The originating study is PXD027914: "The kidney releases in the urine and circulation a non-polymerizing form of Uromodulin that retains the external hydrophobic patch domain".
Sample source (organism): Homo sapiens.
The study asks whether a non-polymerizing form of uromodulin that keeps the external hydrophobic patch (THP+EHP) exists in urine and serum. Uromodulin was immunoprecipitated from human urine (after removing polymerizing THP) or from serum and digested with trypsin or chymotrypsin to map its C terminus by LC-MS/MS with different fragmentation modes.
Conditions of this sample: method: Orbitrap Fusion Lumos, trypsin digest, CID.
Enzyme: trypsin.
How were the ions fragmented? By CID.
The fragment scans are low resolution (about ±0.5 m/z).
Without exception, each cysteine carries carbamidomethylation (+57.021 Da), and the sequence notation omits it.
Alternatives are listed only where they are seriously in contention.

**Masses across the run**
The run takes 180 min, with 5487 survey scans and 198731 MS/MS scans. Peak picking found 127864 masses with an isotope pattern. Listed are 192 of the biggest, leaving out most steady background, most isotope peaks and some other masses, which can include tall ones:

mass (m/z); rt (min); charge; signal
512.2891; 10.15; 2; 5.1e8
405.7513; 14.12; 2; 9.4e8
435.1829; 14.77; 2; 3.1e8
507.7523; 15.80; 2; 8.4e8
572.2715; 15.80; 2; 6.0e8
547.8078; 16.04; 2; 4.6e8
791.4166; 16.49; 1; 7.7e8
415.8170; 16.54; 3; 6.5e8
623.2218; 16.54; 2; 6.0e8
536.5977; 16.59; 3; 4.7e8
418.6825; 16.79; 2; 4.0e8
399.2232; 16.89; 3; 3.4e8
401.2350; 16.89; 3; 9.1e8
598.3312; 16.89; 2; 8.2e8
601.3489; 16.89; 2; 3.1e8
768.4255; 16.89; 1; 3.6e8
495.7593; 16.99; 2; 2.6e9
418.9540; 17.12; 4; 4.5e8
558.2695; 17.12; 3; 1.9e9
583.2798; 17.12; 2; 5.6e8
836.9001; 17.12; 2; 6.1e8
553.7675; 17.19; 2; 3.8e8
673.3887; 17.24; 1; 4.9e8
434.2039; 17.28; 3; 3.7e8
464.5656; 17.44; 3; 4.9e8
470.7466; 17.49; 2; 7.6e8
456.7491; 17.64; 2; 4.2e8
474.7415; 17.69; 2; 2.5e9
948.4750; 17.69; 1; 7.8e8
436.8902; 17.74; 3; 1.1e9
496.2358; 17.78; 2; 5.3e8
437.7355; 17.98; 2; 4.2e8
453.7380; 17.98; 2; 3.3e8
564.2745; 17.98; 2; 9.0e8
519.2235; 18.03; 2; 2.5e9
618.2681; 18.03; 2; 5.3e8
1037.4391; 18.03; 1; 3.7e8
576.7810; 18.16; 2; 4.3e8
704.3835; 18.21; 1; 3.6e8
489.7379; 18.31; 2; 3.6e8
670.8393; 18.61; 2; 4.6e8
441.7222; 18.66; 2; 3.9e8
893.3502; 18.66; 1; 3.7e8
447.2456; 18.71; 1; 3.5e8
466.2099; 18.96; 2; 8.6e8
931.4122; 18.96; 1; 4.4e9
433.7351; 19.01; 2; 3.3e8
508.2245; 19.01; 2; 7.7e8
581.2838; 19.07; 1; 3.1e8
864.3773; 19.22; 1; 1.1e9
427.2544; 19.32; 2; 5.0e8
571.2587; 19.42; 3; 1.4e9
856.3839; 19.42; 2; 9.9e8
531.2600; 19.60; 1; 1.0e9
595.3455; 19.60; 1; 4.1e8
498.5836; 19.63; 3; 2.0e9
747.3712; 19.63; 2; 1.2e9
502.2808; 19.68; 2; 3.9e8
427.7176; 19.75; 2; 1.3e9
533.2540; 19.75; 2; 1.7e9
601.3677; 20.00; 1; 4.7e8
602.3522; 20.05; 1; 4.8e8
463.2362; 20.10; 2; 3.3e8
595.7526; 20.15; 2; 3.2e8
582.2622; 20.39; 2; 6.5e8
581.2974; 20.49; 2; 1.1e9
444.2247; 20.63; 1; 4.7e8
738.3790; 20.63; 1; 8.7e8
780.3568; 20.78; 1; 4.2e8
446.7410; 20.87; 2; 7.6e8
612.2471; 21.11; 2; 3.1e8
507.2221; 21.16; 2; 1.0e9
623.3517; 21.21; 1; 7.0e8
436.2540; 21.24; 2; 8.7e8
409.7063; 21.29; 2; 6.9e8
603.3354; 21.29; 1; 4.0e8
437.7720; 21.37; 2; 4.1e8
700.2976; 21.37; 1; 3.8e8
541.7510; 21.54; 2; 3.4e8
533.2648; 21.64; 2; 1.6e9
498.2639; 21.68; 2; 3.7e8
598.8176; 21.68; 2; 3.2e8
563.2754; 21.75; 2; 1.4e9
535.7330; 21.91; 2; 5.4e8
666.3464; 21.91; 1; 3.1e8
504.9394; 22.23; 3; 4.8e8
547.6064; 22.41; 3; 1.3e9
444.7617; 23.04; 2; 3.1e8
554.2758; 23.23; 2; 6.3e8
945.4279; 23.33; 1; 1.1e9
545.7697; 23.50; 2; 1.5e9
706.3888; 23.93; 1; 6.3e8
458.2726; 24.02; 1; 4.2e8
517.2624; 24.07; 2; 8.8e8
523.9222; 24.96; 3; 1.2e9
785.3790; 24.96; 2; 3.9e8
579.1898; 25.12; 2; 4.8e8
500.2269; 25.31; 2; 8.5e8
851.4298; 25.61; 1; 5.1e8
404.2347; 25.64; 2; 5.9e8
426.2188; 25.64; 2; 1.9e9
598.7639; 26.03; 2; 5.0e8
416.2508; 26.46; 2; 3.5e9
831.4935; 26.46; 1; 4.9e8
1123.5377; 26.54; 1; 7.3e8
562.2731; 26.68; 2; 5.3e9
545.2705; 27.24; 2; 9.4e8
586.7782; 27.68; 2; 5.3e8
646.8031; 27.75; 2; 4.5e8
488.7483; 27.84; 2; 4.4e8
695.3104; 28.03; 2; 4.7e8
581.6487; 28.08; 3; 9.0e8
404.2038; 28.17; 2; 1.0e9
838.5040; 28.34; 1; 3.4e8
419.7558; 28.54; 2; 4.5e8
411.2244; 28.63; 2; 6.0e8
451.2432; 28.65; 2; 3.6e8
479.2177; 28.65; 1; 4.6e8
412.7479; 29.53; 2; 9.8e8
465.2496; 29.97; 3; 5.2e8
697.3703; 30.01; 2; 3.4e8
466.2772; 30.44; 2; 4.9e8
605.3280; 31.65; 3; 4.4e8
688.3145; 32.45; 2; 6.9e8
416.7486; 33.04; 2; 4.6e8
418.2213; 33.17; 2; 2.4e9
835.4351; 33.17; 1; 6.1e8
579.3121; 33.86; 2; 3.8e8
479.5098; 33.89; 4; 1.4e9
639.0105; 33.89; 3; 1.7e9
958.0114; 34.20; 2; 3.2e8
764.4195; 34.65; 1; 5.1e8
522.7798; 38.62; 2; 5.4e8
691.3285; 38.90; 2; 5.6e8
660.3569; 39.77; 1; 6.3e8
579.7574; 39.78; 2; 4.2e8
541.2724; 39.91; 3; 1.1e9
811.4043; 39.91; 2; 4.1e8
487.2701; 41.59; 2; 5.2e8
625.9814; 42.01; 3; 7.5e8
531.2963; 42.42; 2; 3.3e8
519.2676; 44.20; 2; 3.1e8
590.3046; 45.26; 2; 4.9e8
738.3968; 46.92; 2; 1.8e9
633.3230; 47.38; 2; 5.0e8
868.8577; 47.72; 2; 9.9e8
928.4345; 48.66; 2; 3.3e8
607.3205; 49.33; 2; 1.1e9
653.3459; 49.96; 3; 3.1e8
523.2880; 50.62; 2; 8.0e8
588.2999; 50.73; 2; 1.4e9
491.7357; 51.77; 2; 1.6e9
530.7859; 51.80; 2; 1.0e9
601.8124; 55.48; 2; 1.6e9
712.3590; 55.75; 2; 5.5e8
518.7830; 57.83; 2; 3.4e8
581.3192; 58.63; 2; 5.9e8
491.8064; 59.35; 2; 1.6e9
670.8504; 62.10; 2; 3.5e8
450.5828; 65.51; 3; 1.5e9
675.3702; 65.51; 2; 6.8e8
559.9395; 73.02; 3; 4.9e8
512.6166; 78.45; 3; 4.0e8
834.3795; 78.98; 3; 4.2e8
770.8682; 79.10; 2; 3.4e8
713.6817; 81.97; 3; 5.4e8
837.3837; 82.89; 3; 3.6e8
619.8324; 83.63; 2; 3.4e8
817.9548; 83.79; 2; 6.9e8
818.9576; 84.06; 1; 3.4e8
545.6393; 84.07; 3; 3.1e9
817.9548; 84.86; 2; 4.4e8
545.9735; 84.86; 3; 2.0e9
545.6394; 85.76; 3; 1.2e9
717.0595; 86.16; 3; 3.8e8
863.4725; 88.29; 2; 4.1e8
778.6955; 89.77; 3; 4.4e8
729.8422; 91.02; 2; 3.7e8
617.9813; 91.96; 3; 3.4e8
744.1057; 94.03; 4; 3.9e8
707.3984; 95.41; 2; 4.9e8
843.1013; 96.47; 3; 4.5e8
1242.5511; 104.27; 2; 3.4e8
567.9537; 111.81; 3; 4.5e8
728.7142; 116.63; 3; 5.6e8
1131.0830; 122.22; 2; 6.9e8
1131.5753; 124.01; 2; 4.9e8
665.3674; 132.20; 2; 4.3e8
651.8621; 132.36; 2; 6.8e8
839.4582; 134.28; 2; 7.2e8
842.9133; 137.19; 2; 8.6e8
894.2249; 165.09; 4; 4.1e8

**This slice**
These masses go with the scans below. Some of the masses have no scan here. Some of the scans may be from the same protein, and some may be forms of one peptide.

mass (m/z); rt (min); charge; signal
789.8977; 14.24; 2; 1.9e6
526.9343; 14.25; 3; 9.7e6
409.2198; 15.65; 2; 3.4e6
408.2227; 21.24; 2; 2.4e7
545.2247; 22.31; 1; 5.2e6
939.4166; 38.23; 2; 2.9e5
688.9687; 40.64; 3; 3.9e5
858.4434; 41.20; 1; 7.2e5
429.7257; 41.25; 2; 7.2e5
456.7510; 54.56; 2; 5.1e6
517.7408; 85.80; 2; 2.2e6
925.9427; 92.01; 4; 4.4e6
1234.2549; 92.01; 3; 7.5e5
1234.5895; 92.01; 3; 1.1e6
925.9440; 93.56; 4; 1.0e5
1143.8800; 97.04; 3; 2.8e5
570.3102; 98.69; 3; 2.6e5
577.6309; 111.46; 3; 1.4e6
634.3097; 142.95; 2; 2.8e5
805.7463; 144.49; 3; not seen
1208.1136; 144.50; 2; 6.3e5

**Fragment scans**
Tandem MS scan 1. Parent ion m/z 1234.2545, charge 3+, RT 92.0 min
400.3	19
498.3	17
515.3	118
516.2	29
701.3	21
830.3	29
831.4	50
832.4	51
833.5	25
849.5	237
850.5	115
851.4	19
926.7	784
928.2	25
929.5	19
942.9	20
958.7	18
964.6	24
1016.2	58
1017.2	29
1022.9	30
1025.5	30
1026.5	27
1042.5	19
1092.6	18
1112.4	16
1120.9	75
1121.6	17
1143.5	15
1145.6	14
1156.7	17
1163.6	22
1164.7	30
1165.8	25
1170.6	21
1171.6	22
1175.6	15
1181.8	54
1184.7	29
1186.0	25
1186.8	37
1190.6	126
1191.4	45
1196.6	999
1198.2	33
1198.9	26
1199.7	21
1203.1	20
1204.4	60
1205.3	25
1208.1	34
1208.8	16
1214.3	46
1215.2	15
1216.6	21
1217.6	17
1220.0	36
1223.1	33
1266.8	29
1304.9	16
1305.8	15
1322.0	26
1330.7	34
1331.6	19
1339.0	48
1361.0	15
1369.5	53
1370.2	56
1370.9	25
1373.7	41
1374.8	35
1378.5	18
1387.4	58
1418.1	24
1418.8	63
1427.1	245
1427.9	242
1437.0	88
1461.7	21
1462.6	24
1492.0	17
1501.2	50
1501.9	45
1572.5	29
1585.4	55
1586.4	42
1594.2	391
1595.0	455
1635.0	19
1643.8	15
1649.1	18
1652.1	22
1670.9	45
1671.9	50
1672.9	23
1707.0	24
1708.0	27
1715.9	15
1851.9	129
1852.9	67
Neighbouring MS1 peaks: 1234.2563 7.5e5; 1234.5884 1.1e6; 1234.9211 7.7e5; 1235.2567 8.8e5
Best candidate: DRQDGEEVLQCMPVCGRPVTPIAQN(deam)QTTLGSSR
Confidence in the match: fairly confident, 90%
Runners-up: none found
Source protein: Complement C1r subcomponent-like protein (C1RL, Q9NZP8)
Ion assignments: 849.5: y8 | 964.6: y9 | 1163.6: y11 | 1373.7: y13 | 1670.9: y16 | 1186.0: y22 2+ | 1594.2: y29 2+ | 515.3: b4 | 701.3: b6 | 830.3: b7 | 1170.6: b10 | 1461.7: b12 | 1016.2: b17 2+ | 1164.7: b20 2+ | 1427.1: b25 2+ | 831.4: y8-H2O | 832.4: y8-NH3 | 1025.5: b9-NH3 | 516.2: b4 13C | 833.5: y8-NH3 13C | 850.5: y8 13C | 1374.8: y13 13C | 1462.6: b12 13C | 1671.9: y16 13C

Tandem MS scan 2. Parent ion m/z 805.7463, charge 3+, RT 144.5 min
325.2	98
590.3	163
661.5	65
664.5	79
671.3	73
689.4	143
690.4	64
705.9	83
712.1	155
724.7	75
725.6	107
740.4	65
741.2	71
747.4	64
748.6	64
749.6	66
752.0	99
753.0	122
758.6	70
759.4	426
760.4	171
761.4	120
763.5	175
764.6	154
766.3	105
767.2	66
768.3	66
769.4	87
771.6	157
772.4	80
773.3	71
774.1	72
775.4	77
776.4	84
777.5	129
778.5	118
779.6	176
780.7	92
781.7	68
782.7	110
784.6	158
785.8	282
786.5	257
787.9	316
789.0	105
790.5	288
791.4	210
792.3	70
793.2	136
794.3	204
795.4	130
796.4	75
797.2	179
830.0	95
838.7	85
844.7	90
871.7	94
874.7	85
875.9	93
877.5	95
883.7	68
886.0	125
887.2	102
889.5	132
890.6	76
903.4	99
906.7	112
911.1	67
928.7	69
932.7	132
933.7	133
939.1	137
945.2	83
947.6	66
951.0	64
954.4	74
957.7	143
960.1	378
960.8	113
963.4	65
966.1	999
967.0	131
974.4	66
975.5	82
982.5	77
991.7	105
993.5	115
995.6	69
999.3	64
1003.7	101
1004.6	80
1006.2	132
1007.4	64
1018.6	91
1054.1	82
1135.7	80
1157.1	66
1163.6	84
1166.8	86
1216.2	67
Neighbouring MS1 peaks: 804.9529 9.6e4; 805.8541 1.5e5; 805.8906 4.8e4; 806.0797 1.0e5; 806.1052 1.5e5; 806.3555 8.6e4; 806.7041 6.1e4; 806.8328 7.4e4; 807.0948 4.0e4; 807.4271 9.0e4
Best candidate: GFLALYQTVAVN(deam)YSQPISEASR
Confidence in the match: leaning, 80%
Runners-up: GFLALYQTVAVNYSQ(deam)PISEASR [doubtful, 5%]; none of these [doubtful, 15%]
Source protein: Complement C1r subcomponent-like protein (C1RL, Q9NZP8)
Ion assignments (best match): 759.4: y7 | 974.4: y9 | 712.1: y13 2+ | 875.9: y16 2+ | 957.7: y17 2+ | 993.5: b9 | 1163.6: b11 | 775.4: b7-H2O | 776.4: b7-NH3 | 975.5: b9-H2O | 877.5: b16 2+ or b8-NH3 | 760.4: y7 13C

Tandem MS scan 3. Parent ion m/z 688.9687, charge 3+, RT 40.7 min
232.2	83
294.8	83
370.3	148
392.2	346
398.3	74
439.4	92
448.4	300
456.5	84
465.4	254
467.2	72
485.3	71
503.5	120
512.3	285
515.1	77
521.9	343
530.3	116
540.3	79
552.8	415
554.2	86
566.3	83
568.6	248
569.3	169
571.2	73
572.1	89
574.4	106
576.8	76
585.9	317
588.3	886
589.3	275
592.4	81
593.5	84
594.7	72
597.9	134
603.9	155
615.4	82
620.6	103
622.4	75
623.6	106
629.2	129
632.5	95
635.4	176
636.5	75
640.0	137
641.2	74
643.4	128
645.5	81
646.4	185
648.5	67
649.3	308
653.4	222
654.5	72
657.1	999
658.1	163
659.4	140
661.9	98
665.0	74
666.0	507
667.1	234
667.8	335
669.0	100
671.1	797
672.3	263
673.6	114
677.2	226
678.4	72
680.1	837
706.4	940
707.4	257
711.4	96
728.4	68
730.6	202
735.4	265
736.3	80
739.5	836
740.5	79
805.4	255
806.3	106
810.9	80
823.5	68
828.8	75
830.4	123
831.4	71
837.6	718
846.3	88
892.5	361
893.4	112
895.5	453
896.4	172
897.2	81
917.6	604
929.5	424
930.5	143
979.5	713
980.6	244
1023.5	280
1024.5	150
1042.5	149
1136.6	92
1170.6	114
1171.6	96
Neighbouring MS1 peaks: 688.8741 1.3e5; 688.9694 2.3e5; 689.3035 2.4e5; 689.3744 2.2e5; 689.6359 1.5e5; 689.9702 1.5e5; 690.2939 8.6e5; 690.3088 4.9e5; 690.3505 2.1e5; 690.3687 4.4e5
Best candidate: DRQDGEEVLQCM(ox)PVCGR
Confidence in the match: confident, 99%
Runners-up: none found
Source protein: Complement C1r subcomponent-like protein (C1RL, Q9NZP8)
Ion assignments: 232.2: y2 | 392.2: y3 | 588.3: y5 | 294.8: y5 2+ | 735.4: y6 | 895.5: y7 | 448.4: y7 2+ | 1023.5: y8 | 512.3: y8 2+ | 1136.6: y9 | 830.4: b7 | 929.5: b8 | 465.4: b8 2+ | 1042.5: b9 | 521.9: b9 2+ | 1170.6: b10 | 585.9: b10 2+ | 666.0: b11 2+ | 739.5: b12 2+ | 837.6: b14 2+ | 917.6: b15 2+ | 576.8: b10-H2O 2+ | 589.3: y5 13C | 736.3: y6 13C | 831.4: b7 13C | 896.4: y7 13C | 930.5: b8 13C | 1024.5: y8 13C | 1171.6: b10 13C

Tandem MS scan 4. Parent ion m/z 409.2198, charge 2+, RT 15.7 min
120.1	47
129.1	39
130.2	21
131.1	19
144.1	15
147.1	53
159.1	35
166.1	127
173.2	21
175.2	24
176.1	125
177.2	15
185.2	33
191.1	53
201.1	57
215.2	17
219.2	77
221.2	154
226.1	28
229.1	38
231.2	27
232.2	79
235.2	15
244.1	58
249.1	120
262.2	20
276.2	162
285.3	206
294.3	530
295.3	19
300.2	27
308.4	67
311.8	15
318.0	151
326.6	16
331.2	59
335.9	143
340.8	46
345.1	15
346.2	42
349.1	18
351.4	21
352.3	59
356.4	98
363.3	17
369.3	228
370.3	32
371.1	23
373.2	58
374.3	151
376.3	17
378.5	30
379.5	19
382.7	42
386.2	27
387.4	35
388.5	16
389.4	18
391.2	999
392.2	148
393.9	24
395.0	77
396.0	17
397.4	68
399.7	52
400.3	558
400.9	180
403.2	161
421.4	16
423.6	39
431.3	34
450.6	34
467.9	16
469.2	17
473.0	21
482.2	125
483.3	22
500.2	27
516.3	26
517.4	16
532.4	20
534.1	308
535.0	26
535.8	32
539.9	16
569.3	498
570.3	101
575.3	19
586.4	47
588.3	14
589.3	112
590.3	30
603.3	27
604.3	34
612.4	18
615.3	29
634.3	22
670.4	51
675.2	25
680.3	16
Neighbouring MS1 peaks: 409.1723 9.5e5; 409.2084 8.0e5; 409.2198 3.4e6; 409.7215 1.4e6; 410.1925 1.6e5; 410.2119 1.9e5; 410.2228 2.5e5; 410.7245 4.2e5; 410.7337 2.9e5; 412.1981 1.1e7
Best candidate: FTSIHGR
Confidence in the match: confident, 99%
Runners-up: none found
Source protein: Complement C1r subcomponent-like protein (C1RL, Q9NZP8)
Ion assignments: 175.2: y1 | 232.2: y2 | 369.3: y3 | 482.2: y4 | 569.3: y5 | 285.3: y5 2+ | 670.4: y6 | 335.9: y6 2+ | 249.1: b2 | 586.4: b5 | 231.2: b2-H2O | 318.0: b3-H2O | 431.3: b4-H2O | 221.2: a2 | 400.3: precursor-H2O 2+ | 370.3: y3 13C | 483.3: y4 13C | 570.3: y5 13C

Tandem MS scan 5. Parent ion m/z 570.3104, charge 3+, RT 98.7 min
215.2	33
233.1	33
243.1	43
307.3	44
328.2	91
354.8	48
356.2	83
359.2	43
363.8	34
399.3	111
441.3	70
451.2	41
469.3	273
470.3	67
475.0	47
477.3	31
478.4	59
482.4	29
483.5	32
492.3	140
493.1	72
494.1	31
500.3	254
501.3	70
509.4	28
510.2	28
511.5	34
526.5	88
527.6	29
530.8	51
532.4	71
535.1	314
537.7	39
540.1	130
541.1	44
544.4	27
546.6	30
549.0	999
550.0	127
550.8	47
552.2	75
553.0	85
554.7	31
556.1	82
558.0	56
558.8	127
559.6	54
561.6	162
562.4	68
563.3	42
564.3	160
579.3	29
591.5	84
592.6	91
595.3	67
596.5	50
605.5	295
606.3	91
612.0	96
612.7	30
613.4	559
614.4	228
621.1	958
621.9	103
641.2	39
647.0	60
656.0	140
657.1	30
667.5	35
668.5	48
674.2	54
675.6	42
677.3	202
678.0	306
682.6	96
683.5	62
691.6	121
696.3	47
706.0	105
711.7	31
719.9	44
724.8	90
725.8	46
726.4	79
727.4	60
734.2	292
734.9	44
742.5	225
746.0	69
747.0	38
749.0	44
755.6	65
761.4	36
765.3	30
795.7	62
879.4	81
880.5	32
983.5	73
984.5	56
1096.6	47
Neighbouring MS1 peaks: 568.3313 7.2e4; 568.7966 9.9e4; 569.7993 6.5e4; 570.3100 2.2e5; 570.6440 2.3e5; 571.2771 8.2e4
Best candidate: GGGALLGDRWILTAAHT
Confidence in the match: confident, 99%
Runners-up: none found
Source protein: Complement C1r subcomponent-like protein (C1RL, Q9NZP8) (or a close relative)
Ion assignments: 328.2: y3 | 500.3: y5 | 613.4: y6 | 726.4: y7 | 535.1: y9 2+ | 592.6: y10 2+ | 621.1: y11 2+ | 677.3: y12 2+ | 734.2: y13 2+ | 243.1: b4 | 356.2: b5 | 469.3: b6 | 983.5: b10 | 492.3: b10 2+ | 1096.6: b11 | 549.0: b11 2+ | 605.5: b12 2+ | 656.0: b13 2+ | 691.6: b14 2+ | 612.0: y11-H2O 2+ | 540.1: b11-H2O 2+ | 682.6: b14-H2O 2+ | 399.3: y4 or b9 2+ | 564.3: precursor-H2O 3+ | 470.3: b6 13C | 501.3: y5 13C | 614.4: y6 13C | 984.5: b10 13C

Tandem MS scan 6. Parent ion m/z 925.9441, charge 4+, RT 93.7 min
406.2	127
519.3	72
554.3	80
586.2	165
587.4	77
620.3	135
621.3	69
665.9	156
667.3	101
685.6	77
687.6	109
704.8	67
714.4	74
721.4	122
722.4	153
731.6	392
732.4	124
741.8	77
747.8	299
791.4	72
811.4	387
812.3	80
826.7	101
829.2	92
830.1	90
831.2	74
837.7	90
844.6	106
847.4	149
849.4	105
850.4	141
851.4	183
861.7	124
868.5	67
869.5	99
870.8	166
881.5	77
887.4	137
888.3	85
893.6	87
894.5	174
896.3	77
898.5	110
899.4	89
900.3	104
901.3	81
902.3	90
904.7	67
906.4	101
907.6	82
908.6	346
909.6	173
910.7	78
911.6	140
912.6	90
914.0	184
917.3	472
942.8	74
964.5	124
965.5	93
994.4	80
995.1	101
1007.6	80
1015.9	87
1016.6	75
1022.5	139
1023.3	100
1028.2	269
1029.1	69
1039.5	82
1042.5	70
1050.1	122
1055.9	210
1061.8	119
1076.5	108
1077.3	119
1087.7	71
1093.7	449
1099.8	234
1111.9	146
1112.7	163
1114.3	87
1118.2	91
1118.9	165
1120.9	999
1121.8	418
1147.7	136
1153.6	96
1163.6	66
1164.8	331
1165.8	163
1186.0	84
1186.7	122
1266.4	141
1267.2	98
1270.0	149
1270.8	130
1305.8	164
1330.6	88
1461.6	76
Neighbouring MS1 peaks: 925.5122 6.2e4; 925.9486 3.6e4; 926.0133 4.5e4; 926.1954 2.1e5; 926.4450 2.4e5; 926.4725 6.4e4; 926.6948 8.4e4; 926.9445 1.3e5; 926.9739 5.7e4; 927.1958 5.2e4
Same neutral mass as scan 1, at another charge, but 2 min later. The peaks in common include that scan's b12, b17 2+, b20 2+, y8, y9, y11 and y22 2+.
Best candidate: DRQDGEEVLQCMPVCGRPVTPIAQN(deam)QTTLGSSR
Confidence in the match: tentative, 60%
Runners-up: DRQDGEEVLQCMPVCGRPVTPIAQNQ(deam)TTLGSSR [doubtful, 30%]; DRQDGEEVLQCMPVCGRPVTPIAQ(deam)NQTTLGSSR [doubtful, 5%]
Source protein: Complement C1r subcomponent-like protein (C1RL, Q9NZP8)
Ion assignments (best match): 406.2: y4 | 519.3: y5 | 620.3: y6 | 721.4: y7 | 849.4: y8 | 964.5: y9 | 1163.6: y11 | 687.6: y13 2+ | 914.0: y17 2+ | 942.8: y18 2+ | 1022.5: y19 2+ | 1120.9: y21 2+ | 1186.0: y22 2+ | 1266.4: y23 2+ | 1042.5: b9 | 1330.6: b11 | 665.9: b11 2+ | 1461.6: b12 | 731.6: b12 2+ | 1015.9: b17 2+ | 1114.3: b19 2+ | 1164.8: b20 2+ | 1270.0: b22 2+ | 554.3: b5-H2O | 621.3: y6 13C | 965.5: y9 13C

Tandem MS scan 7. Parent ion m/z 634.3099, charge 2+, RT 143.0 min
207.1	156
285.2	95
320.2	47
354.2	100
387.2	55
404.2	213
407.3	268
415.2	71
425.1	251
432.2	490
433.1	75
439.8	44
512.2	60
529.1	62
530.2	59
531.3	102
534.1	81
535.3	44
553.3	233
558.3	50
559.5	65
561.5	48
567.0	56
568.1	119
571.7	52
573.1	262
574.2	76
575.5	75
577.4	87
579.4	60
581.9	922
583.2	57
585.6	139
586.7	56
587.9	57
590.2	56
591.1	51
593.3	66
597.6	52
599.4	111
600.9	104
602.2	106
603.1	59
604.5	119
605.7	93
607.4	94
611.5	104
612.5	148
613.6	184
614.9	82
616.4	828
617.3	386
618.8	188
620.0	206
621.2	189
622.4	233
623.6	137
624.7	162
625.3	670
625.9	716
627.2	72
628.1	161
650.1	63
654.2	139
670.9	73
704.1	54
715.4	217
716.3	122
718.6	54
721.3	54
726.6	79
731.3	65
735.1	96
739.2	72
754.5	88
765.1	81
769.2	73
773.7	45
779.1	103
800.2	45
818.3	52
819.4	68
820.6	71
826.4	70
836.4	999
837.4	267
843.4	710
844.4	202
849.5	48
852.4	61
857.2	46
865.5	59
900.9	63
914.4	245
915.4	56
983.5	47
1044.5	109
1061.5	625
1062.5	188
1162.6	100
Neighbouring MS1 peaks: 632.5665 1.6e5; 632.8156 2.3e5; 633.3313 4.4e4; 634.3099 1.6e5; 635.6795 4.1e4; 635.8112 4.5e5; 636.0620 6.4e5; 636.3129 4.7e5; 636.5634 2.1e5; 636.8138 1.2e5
Best candidate: LGNFPWQAFTS
Confidence in the match: confident, 99%
Runners-up: none found
Source protein: Complement C1r subcomponent-like protein (C1RL, Q9NZP8)
Ion assignments: 207.1: y2 | 354.2: y3 | 425.1: y4 | 553.3: y5 | 836.4: y7 | 983.5: y8 | 285.2: b3 | 432.2: b4 | 715.4: b6 | 843.4: b7 | 914.4: b8 | 1061.5: b9 | 1162.6: b10 | 721.3: y6-H2O | 819.4: y7-NH3 | 415.2: b4-NH3 | 512.2: b5-NH3 | 826.4: b7-NH3 | 1044.5: b9-NH3 | 404.2: a4 | 625.3: precursor-H2O 2+ | 433.1: b4 13C | 716.3: b6 13C | 837.4: y7 13C | 844.4: b7 13C | 915.4: b8 13C | 1062.5: b9 13C

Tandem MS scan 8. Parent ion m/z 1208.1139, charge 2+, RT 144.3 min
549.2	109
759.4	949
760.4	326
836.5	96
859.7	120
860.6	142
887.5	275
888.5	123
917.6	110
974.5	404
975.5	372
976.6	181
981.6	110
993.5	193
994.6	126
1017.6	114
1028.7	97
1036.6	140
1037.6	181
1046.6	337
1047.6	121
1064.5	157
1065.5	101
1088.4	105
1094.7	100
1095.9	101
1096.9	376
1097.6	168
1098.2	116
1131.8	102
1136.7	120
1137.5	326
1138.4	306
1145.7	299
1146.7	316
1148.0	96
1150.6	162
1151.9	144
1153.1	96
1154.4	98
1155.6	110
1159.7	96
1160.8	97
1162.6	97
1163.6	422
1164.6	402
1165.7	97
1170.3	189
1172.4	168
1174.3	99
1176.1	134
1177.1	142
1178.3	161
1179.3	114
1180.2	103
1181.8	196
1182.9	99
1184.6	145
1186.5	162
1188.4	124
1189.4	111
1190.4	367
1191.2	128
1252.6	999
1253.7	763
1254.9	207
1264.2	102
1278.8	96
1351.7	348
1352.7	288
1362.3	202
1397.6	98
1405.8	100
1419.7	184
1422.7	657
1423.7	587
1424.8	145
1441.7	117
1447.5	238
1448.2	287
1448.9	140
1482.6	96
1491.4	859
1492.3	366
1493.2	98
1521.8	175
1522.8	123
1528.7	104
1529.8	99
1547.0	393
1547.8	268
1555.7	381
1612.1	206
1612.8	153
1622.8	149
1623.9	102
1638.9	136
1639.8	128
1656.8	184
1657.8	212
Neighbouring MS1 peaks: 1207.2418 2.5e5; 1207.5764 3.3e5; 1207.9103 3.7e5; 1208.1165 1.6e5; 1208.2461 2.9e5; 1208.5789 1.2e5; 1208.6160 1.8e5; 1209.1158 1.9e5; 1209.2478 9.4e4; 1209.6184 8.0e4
Best candidate: GFLALYQTVAVN(deam)YSQPISEASR
Confidence in the match: confident, 98%
Runners-up: none found
Source protein: Complement C1r subcomponent-like protein (C1RL, Q9NZP8)
Ion assignments: 549.2: y5 | 759.4: y7 | 887.5: y8 | 974.5: y9 | 1137.5: y10 | 1252.6: y11 | 1351.7: y12 | 1422.7: y13 | 1521.8: y14 | 1622.8: y15 | 993.5: b9 | 1064.5: b10 | 1163.6: b11 | 1278.8: b12 | 1441.7: b13 | 1528.7: b14 | 1656.8: b15 | 1046.6: b10-H2O | 1145.7: b11-H2O | 1036.6: a10 | 760.4: y7 13C | 888.5: y8 13C | 994.6: b9 13C | 1065.5: b10 13C | 1253.7: y11 13C | 1352.7: y12 13C | 1423.7: y13 13C | 1522.8: y14 13C | 1529.8: b14 13C | 1623.9: y15 13C | 1657.8: b15 13C

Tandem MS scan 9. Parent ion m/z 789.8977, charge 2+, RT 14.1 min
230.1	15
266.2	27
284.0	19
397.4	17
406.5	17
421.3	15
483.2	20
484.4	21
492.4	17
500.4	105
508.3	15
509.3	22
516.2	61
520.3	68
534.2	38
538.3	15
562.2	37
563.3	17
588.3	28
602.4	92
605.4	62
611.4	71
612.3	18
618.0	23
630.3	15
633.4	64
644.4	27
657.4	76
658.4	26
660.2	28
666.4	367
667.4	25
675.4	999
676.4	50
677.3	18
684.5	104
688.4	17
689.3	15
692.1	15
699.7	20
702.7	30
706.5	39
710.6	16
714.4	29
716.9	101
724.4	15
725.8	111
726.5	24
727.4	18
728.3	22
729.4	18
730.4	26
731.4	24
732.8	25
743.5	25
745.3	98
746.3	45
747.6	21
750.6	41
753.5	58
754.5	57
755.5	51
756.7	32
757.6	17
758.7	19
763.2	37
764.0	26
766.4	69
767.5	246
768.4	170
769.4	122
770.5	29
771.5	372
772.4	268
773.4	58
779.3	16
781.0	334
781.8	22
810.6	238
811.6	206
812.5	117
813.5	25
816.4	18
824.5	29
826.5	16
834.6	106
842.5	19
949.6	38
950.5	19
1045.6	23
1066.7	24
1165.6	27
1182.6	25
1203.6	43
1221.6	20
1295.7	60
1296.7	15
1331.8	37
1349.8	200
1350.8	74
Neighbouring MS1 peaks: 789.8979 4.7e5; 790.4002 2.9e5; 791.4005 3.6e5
Best candidate: TQPSSEN(deam)KTAHLHK
Confidence in the match: confident, 99%
Runners-up: none found
Source protein: Complement C1r subcomponent-like protein (C1RL, Q9NZP8)
Ion assignments: 534.2: y4 | 605.4: y5 | 706.5: y6 | 834.6: y7 | 949.6: y8 | 1349.8: y12 | 675.4: y12 2+ | 745.3: b7 | 1045.6: b10 | 1182.6: b11 | 1295.7: b12 | 716.9: b13 2+ | 266.2: y2-H2O | 588.3: y5-NH3 | 1331.8: y12-H2O | 666.4: y12-H2O 2+ | 484.4: b5-NH3 | 728.3: b7-NH3 | 602.4: a6 | 781.0: precursor-H2O 2+ | 746.3: b7 13C | 950.5: y8 13C | 1296.7: b12 13C | 1350.8: y12 13C

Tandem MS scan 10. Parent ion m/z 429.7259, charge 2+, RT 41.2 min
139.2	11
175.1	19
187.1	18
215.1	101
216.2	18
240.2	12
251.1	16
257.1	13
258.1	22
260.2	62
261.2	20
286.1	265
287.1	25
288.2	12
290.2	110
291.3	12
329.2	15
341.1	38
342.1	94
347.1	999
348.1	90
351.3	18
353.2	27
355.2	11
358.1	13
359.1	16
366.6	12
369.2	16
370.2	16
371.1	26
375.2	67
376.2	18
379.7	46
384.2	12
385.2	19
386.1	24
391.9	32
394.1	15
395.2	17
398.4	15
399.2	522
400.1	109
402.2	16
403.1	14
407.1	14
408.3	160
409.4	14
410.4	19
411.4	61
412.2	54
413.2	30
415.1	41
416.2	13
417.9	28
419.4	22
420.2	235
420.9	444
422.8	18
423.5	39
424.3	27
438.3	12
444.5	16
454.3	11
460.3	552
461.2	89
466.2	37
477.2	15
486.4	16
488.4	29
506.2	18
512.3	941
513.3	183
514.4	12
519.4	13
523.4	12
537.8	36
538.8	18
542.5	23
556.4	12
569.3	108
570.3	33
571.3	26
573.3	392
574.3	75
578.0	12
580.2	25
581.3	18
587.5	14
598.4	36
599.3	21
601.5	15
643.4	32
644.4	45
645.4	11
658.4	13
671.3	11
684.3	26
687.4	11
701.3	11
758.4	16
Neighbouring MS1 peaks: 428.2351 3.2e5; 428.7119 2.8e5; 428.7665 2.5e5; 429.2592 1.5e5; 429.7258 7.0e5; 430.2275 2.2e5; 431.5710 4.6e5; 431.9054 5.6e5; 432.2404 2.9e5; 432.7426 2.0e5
Best candidate: (carb)-GGGALLGDR
Confidence in the match: fairly confident, 90%
Runners-up: none found
Source protein: Complement C1r subcomponent-like protein (C1RL, Q9NZP8) (or a close relative)
Ion assignments: 290.2: y2 | 347.1: y3 | 460.3: y4 | 573.3: y5 | 644.4: y6 | 379.7: y8 2+ | 215.1: b3 | 286.1: b4 | 399.2: b5 | 512.3: b6 | 569.3: b7 | 258.1: a4 | 420.9: precursor-H2O 2+ | 400.1: b5 13C | 461.2: y4 13C | 513.3: b6 13C | 570.3: b7 13C | 574.3: y5 13C | 645.4: y6 13C

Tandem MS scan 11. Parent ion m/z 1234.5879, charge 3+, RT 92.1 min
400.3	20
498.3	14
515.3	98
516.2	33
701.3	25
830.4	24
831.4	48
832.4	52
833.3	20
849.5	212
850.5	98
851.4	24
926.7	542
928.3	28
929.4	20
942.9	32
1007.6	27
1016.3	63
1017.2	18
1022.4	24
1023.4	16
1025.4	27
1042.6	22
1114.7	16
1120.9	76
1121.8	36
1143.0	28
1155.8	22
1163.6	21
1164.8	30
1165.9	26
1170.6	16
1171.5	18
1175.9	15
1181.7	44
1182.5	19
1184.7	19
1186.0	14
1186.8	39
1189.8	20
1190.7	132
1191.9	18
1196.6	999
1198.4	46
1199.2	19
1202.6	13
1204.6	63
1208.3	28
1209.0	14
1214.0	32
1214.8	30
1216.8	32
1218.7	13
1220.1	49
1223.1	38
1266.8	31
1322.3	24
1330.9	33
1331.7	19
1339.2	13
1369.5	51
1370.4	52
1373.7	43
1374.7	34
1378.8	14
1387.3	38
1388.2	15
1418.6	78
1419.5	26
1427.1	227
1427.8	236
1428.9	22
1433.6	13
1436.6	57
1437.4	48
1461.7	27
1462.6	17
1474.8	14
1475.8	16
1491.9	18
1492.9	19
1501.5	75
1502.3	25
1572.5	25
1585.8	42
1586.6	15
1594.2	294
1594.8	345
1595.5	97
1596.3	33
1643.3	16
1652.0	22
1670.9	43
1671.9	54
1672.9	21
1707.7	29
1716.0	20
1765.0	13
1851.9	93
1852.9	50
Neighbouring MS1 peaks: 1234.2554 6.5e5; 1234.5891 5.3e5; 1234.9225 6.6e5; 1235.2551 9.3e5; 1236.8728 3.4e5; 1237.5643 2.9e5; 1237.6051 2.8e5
Relative to scan 1, the neutral mass is about 1.00 Da heavier. Shared peaks include that scan's b6, b7, b25 2+, y8, y11, y13, y16 and y29 2+.
Best candidate: DRQDGEEVLQ(deam)CMPVCGRPVTPIAQN(deam)QTTLGSSR
Confidence in the match: fairly confident, 85%
Runners-up: none of these [doubtful, 15%]
Source protein: Complement C1r subcomponent-like protein (C1RL, Q9NZP8)
Ion assignments: 849.5: y8 | 1163.6: y11 | 1373.7: y13 | 1670.9: y16 | 1330.9: y24 2+ | 1387.3: y25 2+ | 1436.6: y26 2+ | 1501.5: y27 2+ | 1594.2: y29 2+ | 1652.0: y30 2+ | 1716.0: y31 2+ | 1196.6: y32 3+ | 515.3: b4 | 701.3: b6 | 830.4: b7 | 1042.6: b9 | 1427.1: b25 2+ | 831.4: y8-H2O | 832.4: y8-NH3 | 1025.4: b9-NH3 | 1190.7: y32-NH3 3+ or y32-H2O 3+ | 516.2: b4 13C | 833.3: y8-NH3 13C | 850.5: y8 13C | 1374.7: y13 13C | 1671.9: y16 13C

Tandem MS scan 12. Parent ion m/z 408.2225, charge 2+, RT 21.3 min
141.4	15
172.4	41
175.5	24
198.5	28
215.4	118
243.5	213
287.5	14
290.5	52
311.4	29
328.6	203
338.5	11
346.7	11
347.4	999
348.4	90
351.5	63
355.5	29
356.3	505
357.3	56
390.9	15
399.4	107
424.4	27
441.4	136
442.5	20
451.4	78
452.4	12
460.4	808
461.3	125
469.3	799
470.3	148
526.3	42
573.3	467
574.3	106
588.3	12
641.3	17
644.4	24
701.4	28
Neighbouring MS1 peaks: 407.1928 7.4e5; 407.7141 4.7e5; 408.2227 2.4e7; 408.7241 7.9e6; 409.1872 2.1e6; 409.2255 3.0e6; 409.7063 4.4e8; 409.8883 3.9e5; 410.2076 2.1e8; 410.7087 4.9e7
Compared with scan 10, the neutral mass is about 43.01 Da lighter. The peaks in common include that scan's y2, y3, y4, y5 and y6. Moved by the same mass: that scan's b4 to 243.5, b5 to 356.3, b6 to 469.3, b7 to 526.3.
Best candidate: GGGALLGDR
Confidence in the match: confident, 99%
Runners-up: none found
Source protein: Complement C1r subcomponent-like protein (C1RL, Q9NZP8) (or a close relative)
Ion assignments: 175.5: y1 | 290.5: y2 | 347.4: y3 | 460.4: y4 | 573.3: y5 | 644.4: y6 | 701.4: y7 | 351.5: y7 2+ | 243.5: b4 | 356.3: b5 | 469.3: b6 | 526.3: b7 | 451.4: b6-H2O | 441.4: a6 | 399.4: precursor-H2O 2+ | 357.3: b5 13C | 452.4: b6-H2O 13C | 461.3: y4 13C | 470.3: b6 13C | 574.3: y5 13C

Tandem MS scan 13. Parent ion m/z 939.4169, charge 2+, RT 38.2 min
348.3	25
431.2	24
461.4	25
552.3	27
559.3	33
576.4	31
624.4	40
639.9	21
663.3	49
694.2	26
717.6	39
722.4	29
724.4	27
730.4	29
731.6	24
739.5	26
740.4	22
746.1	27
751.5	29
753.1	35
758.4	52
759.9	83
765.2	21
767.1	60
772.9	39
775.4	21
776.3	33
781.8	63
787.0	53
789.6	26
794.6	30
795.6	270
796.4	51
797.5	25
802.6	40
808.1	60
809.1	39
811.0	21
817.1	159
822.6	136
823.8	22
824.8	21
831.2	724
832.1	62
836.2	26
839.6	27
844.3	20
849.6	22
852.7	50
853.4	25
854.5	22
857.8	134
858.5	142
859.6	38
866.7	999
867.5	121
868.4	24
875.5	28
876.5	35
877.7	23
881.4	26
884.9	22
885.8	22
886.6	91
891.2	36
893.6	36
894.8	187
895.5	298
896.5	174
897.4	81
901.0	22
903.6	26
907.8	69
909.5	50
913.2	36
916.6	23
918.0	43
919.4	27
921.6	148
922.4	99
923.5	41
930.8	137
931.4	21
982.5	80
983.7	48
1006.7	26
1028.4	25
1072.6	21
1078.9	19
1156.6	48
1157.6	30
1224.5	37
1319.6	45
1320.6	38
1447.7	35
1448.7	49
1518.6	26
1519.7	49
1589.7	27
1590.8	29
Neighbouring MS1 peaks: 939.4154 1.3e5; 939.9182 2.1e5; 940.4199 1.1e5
Best candidate: VQNHCQEPYYQAAAAGA
Confidence in the match: confident, 99%
Runners-up: none found
Source protein: Complement C1r subcomponent-like protein (C1RL, Q9NZP8)
Ion assignments: 431.2: y6 | 559.3: y7 | 722.4: y8 | 982.5: y10 | 1156.6: b9 | 1319.6: b10 | 1447.7: b11 | 1589.7: b13 | 795.6: b13 2+ | 831.2: b14 2+ | 866.7: b15 2+ | 894.8: b16 2+ | 867.5: y9-H2O | 1519.7: y14-NH3 | 817.1: y15-H2O 2+ | 461.4: b4-H2O | 759.9: b12 2+ or y14-H2O 2+ | 930.8: precursor-H2O 2+ | 983.7: y10 13C | 1157.6: b9 13C | 1320.6: b10 13C | 1590.8: b13 13C

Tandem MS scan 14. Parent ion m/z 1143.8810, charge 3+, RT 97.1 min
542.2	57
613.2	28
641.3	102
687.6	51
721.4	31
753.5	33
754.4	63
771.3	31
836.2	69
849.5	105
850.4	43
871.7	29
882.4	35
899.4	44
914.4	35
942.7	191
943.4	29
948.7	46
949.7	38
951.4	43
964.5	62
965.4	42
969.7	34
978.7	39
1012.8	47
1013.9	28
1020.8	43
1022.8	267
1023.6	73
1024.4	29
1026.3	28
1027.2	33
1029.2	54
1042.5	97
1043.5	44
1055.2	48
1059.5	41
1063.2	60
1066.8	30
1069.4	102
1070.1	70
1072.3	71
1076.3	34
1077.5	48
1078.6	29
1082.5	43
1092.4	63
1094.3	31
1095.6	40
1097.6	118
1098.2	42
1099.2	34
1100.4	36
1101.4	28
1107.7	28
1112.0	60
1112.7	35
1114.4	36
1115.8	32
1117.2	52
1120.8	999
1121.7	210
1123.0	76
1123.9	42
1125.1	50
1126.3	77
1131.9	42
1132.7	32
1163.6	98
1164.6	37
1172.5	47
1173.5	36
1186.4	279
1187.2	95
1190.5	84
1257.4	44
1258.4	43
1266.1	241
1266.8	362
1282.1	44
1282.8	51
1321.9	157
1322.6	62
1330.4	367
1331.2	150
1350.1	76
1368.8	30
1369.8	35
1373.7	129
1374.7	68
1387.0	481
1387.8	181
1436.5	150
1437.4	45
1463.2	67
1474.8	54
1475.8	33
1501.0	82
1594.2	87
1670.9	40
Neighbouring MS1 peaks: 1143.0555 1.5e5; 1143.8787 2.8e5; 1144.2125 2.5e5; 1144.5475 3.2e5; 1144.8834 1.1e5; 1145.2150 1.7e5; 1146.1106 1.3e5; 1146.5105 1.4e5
Relative to scan 1, this peptide measures about 271.12 Da lighter. Recurring here: that scan's y8, y9, y11, y13, y16, y22 2+ and y29 2+. Moved by the same mass: scan 1's b10 to 899.4 (b8 here), b12 to 1190.5 (b10 here).
Best candidate: QDGEEVLQCMPVCGRPVTPIAQN(deam)QTTLGSSR
Confidence in the match: leaning, 70%
Runners-up: QDGEEVLQCMPVCGRPVTPIAQNQ(deam)TTLGSSR [doubtful, 25%]
Source protein: Complement C1r subcomponent-like protein (C1RL, Q9NZP8)
Ion assignments (best match): 721.4: y7 | 849.5: y8 | 964.5: y9 | 1163.6: y11 | 1373.7: y13 | 1474.8: y14 | 1670.9: y16 | 942.7: y18 2+ | 1022.8: y19 2+ | 1120.8: y21 2+ | 1186.4: y22 2+ | 1266.1: y23 2+ | 1330.4: y24 2+ | 1387.0: y25 2+ | 1436.5: y26 2+ | 1501.0: y27 2+ | 1594.2: y29 2+ | 899.4: b8 | 1059.5: b9 | 1190.5: b10 | 1077.5: b19 2+ | 542.2: b5-NH3 | 641.3: b6-NH3 | 754.4: b7-NH3 | 882.4: b8-NH3 | 1042.5: b9-NH3 | 1172.5: b10-H2O | 850.4: y8 13C | 965.4: y9 13C | 1043.5: b9-NH3 13C | 1164.6: y11 13C | 1374.7: y13 13C | 1475.8: y14 13C

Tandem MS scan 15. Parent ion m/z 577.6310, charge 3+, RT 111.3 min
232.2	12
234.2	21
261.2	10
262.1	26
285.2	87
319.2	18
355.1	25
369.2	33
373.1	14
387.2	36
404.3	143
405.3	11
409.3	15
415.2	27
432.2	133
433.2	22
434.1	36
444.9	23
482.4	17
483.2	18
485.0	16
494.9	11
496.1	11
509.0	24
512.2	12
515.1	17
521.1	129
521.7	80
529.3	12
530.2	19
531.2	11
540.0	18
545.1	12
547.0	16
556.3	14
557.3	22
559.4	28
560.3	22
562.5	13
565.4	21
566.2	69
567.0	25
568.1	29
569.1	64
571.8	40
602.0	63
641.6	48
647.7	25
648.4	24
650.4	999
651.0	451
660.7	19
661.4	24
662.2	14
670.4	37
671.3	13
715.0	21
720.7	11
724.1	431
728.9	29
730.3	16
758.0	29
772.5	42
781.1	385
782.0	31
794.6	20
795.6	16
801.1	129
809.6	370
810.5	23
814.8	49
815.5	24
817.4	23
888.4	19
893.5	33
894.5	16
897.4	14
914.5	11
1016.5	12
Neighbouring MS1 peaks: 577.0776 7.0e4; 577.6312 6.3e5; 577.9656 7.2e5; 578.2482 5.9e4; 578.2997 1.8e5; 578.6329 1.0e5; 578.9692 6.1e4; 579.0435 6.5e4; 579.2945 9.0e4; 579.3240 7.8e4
Compared with scan 7, this peptide measures about 463.27 Da heavier. Recurring here: that scan's b4. Shifted by that mass: that scan's y2 to 670.4 (y6 here), y3 to 817.4 (y7 here).
Best candidate: LGNFPWQAFTSIHGR
Confidence in the match: confident, 99%
Runners-up: none found
Source protein: Complement C1r subcomponent-like protein (C1RL, Q9NZP8)
Ion assignments: 369.2: y3 | 670.4: y6 | 817.4: y7 | 444.9: y8 2+ | 509.0: y9 2+ | 602.0: y10 2+ | 650.4: y11 2+ | 724.1: y12 2+ | 781.1: y13 2+ | 521.1: y13 3+ | 809.6: y14 2+ | 432.2: b4 | 801.1: y14-NH3 2+ | 415.2: b4-NH3 | 404.3: a4 | 285.2: b3 or y5 2+ | 433.2: b4 13C | 671.3: y6 13C

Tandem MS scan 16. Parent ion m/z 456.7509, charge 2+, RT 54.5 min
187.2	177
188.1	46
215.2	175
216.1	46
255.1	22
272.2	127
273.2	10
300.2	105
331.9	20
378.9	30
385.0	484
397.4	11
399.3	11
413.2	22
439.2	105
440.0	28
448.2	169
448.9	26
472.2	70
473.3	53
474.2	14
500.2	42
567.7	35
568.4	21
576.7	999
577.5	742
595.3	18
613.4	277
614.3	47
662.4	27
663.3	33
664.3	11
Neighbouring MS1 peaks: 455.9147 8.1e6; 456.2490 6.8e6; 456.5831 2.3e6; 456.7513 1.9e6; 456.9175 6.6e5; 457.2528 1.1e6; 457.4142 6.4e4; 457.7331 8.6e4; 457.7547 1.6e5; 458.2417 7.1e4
Against scan 5, this peptide measures about 796.42 Da lighter. Shared peaks include that scan's y5 and y6. Moved by the same mass: scan 5's b11 to 300.2 (b2 here).
Best candidate: WILTAAHT
Confidence in the match: confident, 98%
Runners-up: none found
Source protein: Complement C1r subcomponent-like protein (C1RL, Q9NZP8) (or a close relative)
Ion assignments: 500.2: y5 | 613.4: y6 | 300.2: b2 | 413.2: b3 | 272.2: a2 | 385.0: a3 | 614.3: y6 13C

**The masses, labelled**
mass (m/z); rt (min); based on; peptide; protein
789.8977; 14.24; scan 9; TQPSSEN(deam)KTAHLHK; C1RL
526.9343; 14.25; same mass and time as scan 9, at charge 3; TQPSSEN(deam)KTAHLHK; C1RL
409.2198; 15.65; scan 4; FTSIHGR; C1RL
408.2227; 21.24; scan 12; GGGALLGDR; C1RL (or a close relative)
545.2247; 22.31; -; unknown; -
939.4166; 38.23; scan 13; VQNHCQEPYYQAAAAGA; C1RL
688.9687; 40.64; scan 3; DRQDGEEVLQCM(ox)PVCGR; C1RL
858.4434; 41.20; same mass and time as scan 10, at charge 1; (carb)-GGGALLGDR; C1RL (or a close relative)
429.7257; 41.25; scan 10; (carb)-GGGALLGDR; C1RL (or a close relative)
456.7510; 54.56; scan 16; WILTAAHT; C1RL (or a close relative)
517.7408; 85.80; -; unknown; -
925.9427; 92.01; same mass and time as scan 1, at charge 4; DRQDGEEVLQCMPVCGRPVTPIAQN(deam)QTTLGSSR; C1RL
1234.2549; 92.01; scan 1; DRQDGEEVLQCMPVCGRPVTPIAQN(deam)QTTLGSSR; C1RL
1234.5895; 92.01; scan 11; DRQDGEEVLQ(deam)CMPVCGRPVTPIAQN(deam)QTTLGSSR; C1RL
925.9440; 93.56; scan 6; DRQDGEEVLQCMPVCGRPVTPIAQN(deam)QTTLGSSR (site uncertain); C1RL
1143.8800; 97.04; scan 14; QDGEEVLQCMPVCGRPVTPIAQN(deam)QTTLGSSR (site uncertain); C1RL
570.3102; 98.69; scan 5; GGGALLGDRWILTAAHT; C1RL (or a close relative)
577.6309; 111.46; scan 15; LGNFPWQAFTSIHGR; C1RL
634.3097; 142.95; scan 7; LGNFPWQAFTS; C1RL
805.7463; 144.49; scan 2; GFLALYQTVAVN(deam)YSQPISEASR (site uncertain); C1RL
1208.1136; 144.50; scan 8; GFLALYQTVAVN(deam)YSQPISEASR; C1RL

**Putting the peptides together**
- Scans 1, 2, 3, 4, 5, 6, 7, 8, 9, 10, 11, 12, 13, 14, 15 and 16: 12 peptides of Complement C1r subcomponent-like protein (C1RL, Q9NZP8). These scans cover residues 141-176, 191-207, 218-250 and 253-284 of its 487 residues. 3 of the peptides could also come from a close relative.